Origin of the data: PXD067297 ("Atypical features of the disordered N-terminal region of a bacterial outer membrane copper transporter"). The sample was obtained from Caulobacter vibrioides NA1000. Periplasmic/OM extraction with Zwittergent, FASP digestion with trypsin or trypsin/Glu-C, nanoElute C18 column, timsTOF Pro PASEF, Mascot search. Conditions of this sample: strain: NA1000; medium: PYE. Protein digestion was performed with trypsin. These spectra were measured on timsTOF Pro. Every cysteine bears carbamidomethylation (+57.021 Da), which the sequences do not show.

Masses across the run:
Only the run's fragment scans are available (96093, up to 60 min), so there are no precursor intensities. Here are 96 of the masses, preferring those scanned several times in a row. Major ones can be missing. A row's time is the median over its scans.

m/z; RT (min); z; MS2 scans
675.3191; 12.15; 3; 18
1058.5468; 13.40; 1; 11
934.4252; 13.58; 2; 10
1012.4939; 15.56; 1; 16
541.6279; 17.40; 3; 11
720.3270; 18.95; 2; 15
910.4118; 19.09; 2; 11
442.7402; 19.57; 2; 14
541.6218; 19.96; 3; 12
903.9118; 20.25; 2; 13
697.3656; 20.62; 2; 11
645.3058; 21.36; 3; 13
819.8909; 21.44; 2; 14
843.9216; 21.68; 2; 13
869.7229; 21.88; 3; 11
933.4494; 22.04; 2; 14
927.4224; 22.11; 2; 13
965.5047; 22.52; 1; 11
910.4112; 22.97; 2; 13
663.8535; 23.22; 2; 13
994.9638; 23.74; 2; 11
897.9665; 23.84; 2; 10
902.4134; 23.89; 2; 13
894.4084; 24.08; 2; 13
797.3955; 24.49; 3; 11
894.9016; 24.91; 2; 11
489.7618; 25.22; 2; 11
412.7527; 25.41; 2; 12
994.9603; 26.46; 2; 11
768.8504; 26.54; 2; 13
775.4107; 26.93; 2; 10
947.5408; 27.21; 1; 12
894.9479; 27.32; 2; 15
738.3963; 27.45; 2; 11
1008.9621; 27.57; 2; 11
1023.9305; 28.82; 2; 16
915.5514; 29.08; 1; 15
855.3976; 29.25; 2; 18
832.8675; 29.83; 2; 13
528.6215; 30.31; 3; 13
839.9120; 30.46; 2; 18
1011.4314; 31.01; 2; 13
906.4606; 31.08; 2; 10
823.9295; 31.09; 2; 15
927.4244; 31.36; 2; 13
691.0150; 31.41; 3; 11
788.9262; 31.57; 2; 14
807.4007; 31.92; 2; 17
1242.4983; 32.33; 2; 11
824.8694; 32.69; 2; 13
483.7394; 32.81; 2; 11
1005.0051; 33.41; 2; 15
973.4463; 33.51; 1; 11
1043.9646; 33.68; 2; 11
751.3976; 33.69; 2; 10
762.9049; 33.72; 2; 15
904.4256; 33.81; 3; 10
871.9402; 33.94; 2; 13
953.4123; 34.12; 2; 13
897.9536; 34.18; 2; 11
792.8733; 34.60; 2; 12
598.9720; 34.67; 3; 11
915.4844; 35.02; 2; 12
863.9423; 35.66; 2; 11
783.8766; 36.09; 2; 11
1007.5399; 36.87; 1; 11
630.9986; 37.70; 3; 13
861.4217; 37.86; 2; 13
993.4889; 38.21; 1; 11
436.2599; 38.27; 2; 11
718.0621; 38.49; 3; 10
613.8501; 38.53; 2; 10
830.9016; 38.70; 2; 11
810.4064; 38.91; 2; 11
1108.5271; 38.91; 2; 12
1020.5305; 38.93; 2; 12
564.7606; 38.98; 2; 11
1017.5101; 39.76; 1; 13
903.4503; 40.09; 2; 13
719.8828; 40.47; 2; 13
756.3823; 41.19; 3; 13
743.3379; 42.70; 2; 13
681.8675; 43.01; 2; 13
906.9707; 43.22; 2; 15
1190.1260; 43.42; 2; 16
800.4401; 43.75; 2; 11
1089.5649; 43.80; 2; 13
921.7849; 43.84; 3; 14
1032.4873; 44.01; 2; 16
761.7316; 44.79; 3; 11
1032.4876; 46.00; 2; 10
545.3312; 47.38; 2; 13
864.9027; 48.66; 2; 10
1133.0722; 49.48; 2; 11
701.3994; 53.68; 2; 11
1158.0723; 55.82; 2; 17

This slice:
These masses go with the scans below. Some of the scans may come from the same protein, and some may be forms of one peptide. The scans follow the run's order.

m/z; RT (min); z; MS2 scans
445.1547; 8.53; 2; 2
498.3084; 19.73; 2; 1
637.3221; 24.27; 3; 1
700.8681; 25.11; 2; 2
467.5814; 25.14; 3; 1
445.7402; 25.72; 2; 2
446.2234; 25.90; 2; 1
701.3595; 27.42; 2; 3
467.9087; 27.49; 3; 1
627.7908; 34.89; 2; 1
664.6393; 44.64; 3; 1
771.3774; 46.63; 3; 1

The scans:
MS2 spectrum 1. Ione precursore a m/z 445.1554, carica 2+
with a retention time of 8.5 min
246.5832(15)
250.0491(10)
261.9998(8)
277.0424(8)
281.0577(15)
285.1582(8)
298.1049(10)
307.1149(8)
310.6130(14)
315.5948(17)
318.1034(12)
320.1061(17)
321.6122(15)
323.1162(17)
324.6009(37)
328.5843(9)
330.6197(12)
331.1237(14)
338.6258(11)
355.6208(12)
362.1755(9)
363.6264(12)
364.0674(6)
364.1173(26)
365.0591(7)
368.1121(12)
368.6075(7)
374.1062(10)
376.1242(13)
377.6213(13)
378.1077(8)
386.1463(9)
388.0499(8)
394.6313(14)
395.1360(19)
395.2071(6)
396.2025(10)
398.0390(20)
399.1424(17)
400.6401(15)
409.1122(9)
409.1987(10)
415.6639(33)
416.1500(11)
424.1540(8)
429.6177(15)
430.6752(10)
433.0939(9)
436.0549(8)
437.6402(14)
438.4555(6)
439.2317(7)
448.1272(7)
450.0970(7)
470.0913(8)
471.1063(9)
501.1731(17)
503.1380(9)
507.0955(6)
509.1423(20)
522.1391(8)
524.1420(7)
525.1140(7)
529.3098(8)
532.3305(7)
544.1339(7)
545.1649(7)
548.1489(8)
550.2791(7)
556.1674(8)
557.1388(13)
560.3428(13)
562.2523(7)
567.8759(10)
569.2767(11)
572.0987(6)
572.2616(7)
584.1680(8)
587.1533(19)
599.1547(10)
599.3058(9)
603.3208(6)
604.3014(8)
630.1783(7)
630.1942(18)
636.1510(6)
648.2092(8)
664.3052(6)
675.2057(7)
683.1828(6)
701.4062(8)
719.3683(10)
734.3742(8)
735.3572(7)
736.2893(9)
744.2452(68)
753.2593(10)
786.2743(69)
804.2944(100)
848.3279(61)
Possible peptides: not identified

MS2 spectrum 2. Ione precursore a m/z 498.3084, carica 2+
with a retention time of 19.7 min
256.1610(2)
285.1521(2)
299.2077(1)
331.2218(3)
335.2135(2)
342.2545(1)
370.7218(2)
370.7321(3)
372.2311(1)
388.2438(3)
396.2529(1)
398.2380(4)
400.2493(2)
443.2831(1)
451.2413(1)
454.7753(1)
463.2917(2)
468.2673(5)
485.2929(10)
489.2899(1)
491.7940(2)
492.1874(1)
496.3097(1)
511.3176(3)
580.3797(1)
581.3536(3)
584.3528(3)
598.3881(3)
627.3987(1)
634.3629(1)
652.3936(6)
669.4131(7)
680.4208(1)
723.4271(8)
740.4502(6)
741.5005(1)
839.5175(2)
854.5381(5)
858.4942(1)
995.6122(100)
Possible peptides:
1) AAIAALPGRR - very strong, 99%
Protein: Pyrimidine 5'-nucleotidase family protein (CCNA_00284, A0A0H3C5K2)
Assigned peaks: 995.61 = precursor, 485.29 = y(4), 723.43 = y(7)-NH3, 669.41 = y(6), 740.45 = y(7), 652.39 = y(6)-NH3, 468.27 = y(4)-NH3, 398.24 = b(5), 581.35 = y(5)-NH3, 370.73 = y(7) 2+, 598.39 = y(5), 388.24 = y(3), 331.22 = y(2), 511.32 = b(6), 256.16 = b(3), 335.21 = y(6) 2+

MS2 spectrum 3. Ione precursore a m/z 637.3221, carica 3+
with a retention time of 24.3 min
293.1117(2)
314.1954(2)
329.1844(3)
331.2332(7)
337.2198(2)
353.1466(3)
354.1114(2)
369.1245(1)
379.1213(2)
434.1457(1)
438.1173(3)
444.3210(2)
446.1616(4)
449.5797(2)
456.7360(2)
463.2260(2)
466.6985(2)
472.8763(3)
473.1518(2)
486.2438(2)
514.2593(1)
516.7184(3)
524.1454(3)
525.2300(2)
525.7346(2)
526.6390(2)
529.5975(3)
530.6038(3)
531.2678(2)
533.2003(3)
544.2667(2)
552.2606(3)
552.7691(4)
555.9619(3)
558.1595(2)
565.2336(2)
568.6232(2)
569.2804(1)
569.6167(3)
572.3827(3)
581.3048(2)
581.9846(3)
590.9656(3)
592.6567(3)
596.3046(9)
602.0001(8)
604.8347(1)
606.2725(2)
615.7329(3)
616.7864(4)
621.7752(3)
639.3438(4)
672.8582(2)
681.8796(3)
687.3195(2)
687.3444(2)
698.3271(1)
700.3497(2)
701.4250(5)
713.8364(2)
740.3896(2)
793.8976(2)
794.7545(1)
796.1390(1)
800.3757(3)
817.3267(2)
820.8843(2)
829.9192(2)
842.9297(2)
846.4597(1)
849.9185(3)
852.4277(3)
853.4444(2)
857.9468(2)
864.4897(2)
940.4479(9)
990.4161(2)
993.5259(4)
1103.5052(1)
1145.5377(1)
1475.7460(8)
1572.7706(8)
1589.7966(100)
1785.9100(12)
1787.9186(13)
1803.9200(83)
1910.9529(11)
Possible peptides: unidentified

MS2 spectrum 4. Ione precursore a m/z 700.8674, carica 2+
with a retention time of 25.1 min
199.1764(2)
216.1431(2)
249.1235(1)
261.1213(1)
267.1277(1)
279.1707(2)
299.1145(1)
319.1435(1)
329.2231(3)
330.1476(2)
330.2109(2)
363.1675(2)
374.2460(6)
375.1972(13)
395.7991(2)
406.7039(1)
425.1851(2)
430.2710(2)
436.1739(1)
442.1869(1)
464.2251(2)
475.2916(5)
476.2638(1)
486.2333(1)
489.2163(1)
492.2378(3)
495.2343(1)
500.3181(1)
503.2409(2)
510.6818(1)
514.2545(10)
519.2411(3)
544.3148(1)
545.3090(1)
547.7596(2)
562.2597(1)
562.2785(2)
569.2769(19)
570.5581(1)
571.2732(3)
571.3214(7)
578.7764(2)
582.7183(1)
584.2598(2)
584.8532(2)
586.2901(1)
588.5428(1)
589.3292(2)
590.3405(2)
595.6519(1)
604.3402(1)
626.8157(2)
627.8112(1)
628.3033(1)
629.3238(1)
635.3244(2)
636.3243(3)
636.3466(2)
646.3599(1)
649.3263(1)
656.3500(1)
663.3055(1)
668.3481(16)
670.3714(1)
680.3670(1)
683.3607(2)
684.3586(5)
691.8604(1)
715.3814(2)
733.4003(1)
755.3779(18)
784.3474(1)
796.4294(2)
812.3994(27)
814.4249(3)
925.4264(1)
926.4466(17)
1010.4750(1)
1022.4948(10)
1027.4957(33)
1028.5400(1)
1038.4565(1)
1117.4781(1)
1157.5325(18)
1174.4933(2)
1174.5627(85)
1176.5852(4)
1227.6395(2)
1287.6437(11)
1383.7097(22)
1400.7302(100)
Possible peptides:
1) LIFTNGSVGHAER - very strong, 99%
Protein: Pyrimidine 5'-nucleotidase family protein (CCNA_00284, A0A0H3C5K2)
Assigned peaks: 1400.73 = precursor, 1174.56 = y(11), 1027.50 = y(10), 812.40 = y(8), 569.28 = y(5), 1157.53 = y(11)-NH3, 755.38 = y(7), 926.45 = y(9), 668.35 = y(6), 375.20 = y(3), 1287.64 = y(12), 514.25 = y(10) 2+, 571.32 = b(5)-H2O, 374.25 = b(3), 475.29 = b(4), 363.17 = FTN internal, 635.32 = y(12)-H2O 2+, 589.33 = b(5), 578.78 = y(11)-H2O 2+, 715.38 = b(7)-H2O, 646.36 = b(6), 249.12 = FT internal, 495.23 = y(4)-NH3, 629.32 = b(6)-NH3, 733.40 = b(7), 406.70 = y(8) 2+, 1010.48 = y(10)-NH3, 691.86 = precursor-H2O 2+

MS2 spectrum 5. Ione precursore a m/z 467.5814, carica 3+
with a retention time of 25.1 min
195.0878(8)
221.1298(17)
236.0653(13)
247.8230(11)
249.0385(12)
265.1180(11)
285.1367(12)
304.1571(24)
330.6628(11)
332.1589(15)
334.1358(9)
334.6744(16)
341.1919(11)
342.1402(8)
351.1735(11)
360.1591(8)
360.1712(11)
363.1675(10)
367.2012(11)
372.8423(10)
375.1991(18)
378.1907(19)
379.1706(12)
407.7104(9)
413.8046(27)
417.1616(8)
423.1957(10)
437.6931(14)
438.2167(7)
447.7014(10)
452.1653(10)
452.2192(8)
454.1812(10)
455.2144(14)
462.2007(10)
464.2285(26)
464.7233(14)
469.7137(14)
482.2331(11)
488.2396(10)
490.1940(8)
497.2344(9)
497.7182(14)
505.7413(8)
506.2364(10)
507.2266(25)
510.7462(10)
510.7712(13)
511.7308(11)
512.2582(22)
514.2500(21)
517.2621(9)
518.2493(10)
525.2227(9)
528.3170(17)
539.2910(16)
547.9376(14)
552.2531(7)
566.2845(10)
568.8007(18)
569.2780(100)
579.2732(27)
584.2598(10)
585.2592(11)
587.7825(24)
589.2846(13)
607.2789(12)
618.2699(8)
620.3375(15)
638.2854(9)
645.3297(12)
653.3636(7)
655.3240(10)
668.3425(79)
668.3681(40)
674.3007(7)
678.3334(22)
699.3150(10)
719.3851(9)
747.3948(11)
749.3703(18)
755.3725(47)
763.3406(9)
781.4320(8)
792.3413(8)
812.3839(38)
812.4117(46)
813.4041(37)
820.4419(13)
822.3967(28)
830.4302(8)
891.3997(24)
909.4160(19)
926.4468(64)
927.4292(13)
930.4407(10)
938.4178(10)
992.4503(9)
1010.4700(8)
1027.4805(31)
Same neutral mass as scan 4, at another charge and at about the same time. Shared peaks include that scan's y(3), y(5), y(6), y(7), y(8), y(9), y(10) and y(10) 2+.
Possible peptides:
1) LIFTNGSVGHAER - very strong, 99%
Protein: Pyrimidine 5'-nucleotidase family protein (CCNA_00284, A0A0H3C5K2)
Assigned peaks: 569.28 = y(5), 668.34 = y(6), 926.45 = y(9), 755.37 = y(7), 812.41 = y(8), 1027.48 = y(10), 579.27 = y(11)-NH3 2+, 304.16 = y(2), 587.78 = y(11) 2+, 512.26 = y(4), 514.25 = y(10) 2+, 378.19 = y(7) 2+, 909.42 = y(9)-NH3, 375.20 = y(3), 334.67 = y(6) 2+, 455.21 = y(9)-NH3 2+, 363.17 = FTN internal, 505.74 = y(10)-NH3 2+, 1010.47 = y(10)-NH3, 552.25 = y(5)-NH3

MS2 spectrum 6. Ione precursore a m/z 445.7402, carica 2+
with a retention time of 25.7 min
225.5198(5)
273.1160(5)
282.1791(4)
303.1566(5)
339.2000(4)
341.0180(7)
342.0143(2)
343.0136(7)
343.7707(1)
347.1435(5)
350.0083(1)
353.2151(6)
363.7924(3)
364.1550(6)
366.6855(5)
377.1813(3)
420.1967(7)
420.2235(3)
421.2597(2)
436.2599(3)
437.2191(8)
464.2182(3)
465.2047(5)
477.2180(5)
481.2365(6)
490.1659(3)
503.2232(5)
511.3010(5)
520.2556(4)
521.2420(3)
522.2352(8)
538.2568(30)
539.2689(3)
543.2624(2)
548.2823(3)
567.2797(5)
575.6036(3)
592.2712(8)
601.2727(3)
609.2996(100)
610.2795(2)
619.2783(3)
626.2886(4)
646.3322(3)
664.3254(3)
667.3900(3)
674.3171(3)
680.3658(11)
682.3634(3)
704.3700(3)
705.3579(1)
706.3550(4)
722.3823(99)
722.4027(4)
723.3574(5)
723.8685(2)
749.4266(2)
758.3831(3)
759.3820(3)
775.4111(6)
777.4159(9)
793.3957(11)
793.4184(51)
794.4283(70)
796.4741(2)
Possible peptides:
1) PALATFDR - very strong, 99%
Protein: Pyrimidine 5'-nucleotidase family protein (CCNA_00284, A0A0H3C5K2)
Assigned peaks: 609.30 = y(5), 722.38 = y(6), 793.42 = y(7), 538.26 = y(4), 437.22 = y(3), 592.27 = y(5)-NH3, 775.41 = y(7)-H2O, 353.22 = b(4), 273.12 = y(2)-NH3, 520.26 = y(4)-H2O, 282.18 = b(3), 521.24 = y(4)-NH3, 436.26 = b(5)-H2O, 704.37 = y(6)-H2O, 705.36 = y(6)-NH3

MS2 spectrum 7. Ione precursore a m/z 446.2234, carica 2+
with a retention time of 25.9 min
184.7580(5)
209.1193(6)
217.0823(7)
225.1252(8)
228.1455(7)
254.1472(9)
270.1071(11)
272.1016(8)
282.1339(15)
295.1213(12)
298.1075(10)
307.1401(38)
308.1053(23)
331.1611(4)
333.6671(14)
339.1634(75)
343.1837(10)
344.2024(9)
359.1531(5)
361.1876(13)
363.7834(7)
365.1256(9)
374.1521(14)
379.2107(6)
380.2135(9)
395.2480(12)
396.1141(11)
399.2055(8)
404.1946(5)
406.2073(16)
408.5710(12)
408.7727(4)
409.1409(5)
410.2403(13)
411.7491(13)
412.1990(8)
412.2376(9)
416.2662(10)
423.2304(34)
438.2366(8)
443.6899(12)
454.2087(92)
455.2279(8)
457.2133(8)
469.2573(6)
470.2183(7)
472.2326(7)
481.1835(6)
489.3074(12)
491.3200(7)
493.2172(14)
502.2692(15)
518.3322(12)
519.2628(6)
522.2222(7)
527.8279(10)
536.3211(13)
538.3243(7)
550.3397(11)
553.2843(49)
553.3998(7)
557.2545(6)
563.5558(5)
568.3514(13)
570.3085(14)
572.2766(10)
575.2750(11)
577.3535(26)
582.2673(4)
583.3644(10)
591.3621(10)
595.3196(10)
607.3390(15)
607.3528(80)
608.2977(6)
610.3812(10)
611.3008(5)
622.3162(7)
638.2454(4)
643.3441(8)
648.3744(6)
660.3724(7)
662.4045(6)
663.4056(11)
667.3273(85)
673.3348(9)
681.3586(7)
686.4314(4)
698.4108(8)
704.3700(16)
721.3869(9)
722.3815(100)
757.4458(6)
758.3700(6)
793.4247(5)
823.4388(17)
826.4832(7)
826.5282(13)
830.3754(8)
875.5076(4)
Possible peptides: unidentified

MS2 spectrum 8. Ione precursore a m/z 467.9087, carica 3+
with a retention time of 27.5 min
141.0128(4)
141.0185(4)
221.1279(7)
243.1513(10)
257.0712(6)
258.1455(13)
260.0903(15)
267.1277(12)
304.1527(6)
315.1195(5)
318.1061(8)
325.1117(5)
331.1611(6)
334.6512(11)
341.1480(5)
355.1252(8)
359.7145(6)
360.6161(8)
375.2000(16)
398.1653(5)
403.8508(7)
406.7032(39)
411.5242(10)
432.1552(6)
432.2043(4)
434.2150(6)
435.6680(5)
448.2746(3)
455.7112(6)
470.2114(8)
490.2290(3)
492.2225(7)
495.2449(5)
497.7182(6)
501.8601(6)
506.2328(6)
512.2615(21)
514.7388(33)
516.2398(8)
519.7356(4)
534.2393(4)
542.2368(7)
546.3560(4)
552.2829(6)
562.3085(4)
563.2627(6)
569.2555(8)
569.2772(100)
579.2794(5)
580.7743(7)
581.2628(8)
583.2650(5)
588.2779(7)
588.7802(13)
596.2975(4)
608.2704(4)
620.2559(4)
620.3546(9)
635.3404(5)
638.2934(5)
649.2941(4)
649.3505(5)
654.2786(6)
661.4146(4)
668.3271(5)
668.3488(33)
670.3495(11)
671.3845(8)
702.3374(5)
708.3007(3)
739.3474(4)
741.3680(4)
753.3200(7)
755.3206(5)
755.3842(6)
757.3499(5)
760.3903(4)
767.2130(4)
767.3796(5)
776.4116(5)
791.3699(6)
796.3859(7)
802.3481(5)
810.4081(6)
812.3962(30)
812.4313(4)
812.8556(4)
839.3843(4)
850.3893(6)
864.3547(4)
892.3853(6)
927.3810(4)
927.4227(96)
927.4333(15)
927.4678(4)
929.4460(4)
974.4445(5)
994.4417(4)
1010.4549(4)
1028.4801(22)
Compared with scan 5, the neutral mass is about 0.98 Da heavier. The peaks in common include scan 5's y(3), y(4), y(5), y(6), y(7) and y(8). Moved by the same mass, divided by the ion's charge: that scan's y(9) to 927.42, y(10) to 1028.48, y(10) 2+ to 514.74, y(11) 2+ to 588.28.
Possible peptides:
1) LIFTN[Deamidated]GSVGHAER - very strong, 99%
Protein: Pyrimidine 5'-nucleotidase family protein (CCNA_00284, A0A0H3C5K2)
Assigned peaks: 569.28 = y(5), 927.42 = y(9), 406.70 = y(8) 2+, 514.74 = y(10) 2+, 668.35 = y(6), 812.40 = y(8), 1028.48 = y(10), 512.26 = y(4), 375.20 = y(3), 260.09 = N[Deamidated]GS internal, 588.28 = y(11) 2+, 755.38 = y(7), 455.71 = y(9)-NH3 2+, 506.23 = y(10)-NH3 2+, 579.28 = y(11)-H2O 2+, 1010.45 = y(10)-H2O

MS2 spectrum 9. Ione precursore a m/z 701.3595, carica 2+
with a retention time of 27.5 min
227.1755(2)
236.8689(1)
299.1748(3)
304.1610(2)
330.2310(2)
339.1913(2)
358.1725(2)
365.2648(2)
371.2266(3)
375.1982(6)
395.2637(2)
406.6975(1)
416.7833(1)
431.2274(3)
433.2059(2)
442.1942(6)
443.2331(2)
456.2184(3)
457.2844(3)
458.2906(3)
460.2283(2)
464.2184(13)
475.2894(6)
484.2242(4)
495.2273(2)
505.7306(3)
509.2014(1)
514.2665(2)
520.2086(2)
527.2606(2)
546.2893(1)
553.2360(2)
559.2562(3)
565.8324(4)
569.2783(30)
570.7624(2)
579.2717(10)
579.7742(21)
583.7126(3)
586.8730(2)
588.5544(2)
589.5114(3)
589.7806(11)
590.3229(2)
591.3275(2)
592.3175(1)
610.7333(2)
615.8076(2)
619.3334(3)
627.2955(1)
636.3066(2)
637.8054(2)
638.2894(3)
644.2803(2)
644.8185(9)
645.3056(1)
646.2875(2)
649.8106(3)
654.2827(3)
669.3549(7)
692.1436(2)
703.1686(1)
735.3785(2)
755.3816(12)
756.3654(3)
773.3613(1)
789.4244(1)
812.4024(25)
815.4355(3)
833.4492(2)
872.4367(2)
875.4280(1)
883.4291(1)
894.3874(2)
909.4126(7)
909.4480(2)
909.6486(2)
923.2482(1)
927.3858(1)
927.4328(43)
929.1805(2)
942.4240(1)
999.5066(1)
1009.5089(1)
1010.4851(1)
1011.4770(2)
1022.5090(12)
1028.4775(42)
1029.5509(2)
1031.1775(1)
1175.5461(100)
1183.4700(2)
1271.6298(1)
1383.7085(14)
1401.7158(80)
The same neutral mass as scan 8, at another charge and at about the same time. Recurring here: that scan's y(3), y(5), y(7), y(8), y(8) 2+, y(9) and y(10).
Possible peptides:
1) LIFTN[Deamidated]GSVGHAER - very strong, 99%
Protein: Pyrimidine 5'-nucleotidase family protein (CCNA_00284, A0A0H3C5K2)
Assigned peaks: 1175.55 = y(11), 1401.72 = precursor, 927.43 = y(9), 1028.48 = y(10), 569.28 = y(5), 812.40 = y(8), 464.22 = y(9) 2+, 755.38 = y(7), 579.27 = y(11)-H2O 2+, 644.82 = y(12) 2+, 909.41 = y(9)-H2O, 475.29 = b(4), 375.20 = y(3), 505.73 = y(10)-H2O 2+, 815.44 = b(8)-H2O, 457.28 = b(4)-H2O, 304.16 = y(2), 514.27 = b(10) 2+, 636.31 = y(12)-NH3 2+, 358.17 = y(3)-NH3, 227.18 = b(2), 495.23 = y(4)-NH3, 833.45 = b(8), 872.44 = b(9)-H2O, 590.32 = b(5), 406.70 = y(8) 2+, 1010.49 = b(10)-NH3, 1009.51 = b(10)-H2O

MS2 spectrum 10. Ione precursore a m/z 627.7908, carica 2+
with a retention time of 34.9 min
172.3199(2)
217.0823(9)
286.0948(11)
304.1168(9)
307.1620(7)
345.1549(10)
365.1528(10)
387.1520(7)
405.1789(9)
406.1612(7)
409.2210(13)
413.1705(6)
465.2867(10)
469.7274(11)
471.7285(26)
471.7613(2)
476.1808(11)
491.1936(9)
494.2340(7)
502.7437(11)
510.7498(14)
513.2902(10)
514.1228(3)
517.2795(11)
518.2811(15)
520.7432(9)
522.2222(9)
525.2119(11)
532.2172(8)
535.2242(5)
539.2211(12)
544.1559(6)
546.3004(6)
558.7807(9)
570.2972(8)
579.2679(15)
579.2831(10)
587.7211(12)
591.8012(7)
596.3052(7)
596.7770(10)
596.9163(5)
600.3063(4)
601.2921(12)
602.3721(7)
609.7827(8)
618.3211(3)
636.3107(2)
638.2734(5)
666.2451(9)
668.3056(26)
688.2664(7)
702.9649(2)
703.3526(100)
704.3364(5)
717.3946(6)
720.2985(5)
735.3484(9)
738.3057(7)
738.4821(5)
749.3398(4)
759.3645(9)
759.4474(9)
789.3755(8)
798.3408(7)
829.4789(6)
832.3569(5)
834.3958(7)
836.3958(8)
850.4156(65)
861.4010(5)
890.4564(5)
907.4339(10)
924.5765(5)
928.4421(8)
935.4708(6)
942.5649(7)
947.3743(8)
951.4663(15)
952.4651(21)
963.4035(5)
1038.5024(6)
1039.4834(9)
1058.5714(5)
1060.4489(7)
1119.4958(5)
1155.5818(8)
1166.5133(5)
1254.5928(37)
Possible peptides:
1) TDSTFWDQVR - very strong, 99%
Protein: Tryptophan halogenase (CCNA_01054, A0A0H3C8I7)
Assigned peaks: 703.35 = y(5), 850.42 = y(6), 951.47 = y(7), 510.75 = y(8)-H2O 2+, 517.28 = y(4), 217.08 = b(2), 304.12 = b(3), 387.15 = b(4)-H2O, 738.31 = b(6), 1038.50 = y(8), 720.30 = b(6)-H2O, 963.40 = b(8)-H2O

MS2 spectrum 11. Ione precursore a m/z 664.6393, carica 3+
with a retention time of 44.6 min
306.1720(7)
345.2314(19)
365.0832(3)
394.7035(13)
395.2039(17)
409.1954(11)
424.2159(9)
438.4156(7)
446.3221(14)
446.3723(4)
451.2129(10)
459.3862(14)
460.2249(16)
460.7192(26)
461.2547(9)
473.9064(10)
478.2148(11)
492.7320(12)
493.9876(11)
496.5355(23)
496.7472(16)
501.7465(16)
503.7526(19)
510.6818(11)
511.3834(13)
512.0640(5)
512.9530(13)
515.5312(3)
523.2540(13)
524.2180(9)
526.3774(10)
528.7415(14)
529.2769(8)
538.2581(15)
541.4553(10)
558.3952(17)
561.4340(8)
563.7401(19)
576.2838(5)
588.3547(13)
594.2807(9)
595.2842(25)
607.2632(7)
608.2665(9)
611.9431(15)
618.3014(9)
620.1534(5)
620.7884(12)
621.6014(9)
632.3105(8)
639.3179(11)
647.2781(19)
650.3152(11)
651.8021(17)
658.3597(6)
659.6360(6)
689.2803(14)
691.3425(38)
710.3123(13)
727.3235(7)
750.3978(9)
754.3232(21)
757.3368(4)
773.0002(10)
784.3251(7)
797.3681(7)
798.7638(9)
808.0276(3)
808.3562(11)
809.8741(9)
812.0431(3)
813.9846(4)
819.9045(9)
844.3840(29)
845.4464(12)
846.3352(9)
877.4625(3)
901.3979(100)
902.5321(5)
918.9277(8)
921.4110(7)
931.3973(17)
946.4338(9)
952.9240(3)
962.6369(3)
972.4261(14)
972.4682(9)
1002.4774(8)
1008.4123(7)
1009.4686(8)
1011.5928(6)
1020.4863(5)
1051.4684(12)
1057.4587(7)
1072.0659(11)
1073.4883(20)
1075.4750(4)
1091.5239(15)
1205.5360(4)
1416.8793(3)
Possible peptides:
1) LHDIDPPMTAFFEDSEK - very strong, 99%
Protein: Pyrimidine 5'-nucleotidase family protein (CCNA_00284, A0A0H3C5K2)
Assigned peaks: 901.40 = y(7), 691.34 = b(6), 754.32 = y(6), 1073.49 = y(9), 931.40 = y(16)-NH3 2+, 460.22 = b(8) 2+, 501.75 = b(9)-H2O 2+, 1091.52 = b(10), 972.43 = y(8), 394.70 = b(7) 2+, 478.21 = y(4), 451.21 = b(8)-H2O 2+, 461.25 = b(4)-H2O, 594.28 = b(5), 1002.48 = b(9)-H2O, 607.26 = y(5), 1020.49 = b(9), 576.28 = b(5)-H2O, 757.34 = y(13) 2+

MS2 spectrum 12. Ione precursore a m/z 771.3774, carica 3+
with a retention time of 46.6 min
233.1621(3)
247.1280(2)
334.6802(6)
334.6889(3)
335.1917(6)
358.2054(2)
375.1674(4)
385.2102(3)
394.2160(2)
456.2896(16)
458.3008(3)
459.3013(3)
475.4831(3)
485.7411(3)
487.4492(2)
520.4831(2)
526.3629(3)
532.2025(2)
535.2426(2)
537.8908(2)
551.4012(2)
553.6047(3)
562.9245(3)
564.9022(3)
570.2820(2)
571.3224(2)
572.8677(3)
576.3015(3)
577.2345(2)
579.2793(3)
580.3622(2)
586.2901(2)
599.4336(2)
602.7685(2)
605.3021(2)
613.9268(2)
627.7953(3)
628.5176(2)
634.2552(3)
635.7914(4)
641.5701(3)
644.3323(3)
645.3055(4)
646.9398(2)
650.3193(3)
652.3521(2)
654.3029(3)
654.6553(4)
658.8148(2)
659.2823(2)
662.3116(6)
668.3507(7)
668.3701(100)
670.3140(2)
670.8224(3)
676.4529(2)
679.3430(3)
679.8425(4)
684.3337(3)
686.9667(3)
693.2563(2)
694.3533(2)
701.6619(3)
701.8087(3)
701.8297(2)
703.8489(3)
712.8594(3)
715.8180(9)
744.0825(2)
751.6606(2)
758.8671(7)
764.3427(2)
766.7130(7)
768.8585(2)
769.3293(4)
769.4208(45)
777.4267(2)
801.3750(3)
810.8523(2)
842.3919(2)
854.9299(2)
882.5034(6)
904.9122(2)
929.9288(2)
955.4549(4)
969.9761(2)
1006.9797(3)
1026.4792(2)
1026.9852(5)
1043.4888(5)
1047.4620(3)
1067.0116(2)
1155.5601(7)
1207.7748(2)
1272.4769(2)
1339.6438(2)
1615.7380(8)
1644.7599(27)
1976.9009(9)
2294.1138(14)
Possible peptides:
1) FLDEVHDVSLDCLTPDPALR - very strong, 99%
Protein: Pyrimidine 5'-nucleotidase family protein (CCNA_00284, A0A0H3C5K2)
Assigned peaks: 668.37 = y(6), 769.42 = y(7), 1644.76 = b(14), 456.29 = y(4), 715.82 = b(12) 2+, 1155.56 = b(10), 882.50 = y(8), 375.17 = CLT internal, 635.79 = b(11) 2+, 679.84 = y(12) 2+ isotope, 955.45 = b(8), 233.16 = a(2), 385.21 = y(7) 2+, 679.34 = y(12) 2+, 670.82 = y(12)-NH3 2+, 334.69 = y(6) 2+, 579.28 = y(10) 2+, 570.28 = y(10)-H2O 2+, 571.32 = y(5), 586.29 = b(5)-H2O, 1026.48 = y(18) 2+, 854.93 = y(15) 2+, 1339.64 = y(12)-H2O

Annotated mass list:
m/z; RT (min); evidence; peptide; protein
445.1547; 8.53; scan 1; unassigned; -
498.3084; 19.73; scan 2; AAIAALPGRR; Pyrimidine 5'-nucleotidase family protein (A0A0H3C5K2)
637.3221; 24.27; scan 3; unassigned; -
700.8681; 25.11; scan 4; LIFTNGSVGHAER; Pyrimidine 5'-nucleotidase family protein (A0A0H3C5K2)
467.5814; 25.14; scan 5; LIFTNGSVGHAER; Pyrimidine 5'-nucleotidase family protein (A0A0H3C5K2)
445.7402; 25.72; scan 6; PALATFDR; Pyrimidine 5'-nucleotidase family protein (A0A0H3C5K2)
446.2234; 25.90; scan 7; unassigned; -
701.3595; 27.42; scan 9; LIFTN[Deamidated]GSVGHAER; Pyrimidine 5'-nucleotidase family protein (A0A0H3C5K2)
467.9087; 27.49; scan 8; LIFTN[Deamidated]GSVGHAER; Pyrimidine 5'-nucleotidase family protein (A0A0H3C5K2)
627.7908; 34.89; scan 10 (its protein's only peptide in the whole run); TDSTFWDQVR; Tryptophan halogenase (A0A0H3C8I7) (rests on one peptide)
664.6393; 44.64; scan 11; LHDIDPPMTAFFEDSEK; Pyrimidine 5'-nucleotidase family protein (A0A0H3C5K2)
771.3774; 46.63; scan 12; FLDEVHDVSLDCLTPDPALR; Pyrimidine 5'-nucleotidase family protein (A0A0H3C5K2)

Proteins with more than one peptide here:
- Scans 2, 4, 5, 6, 8, 9, 11 and 12: 5 peptides of Pyrimidine 5'-nucleotidase family protein (CCNA_00284, A0A0H3C5K2). These scans cover residues 78-120, 146-153 and 157-173 of its 221 residues.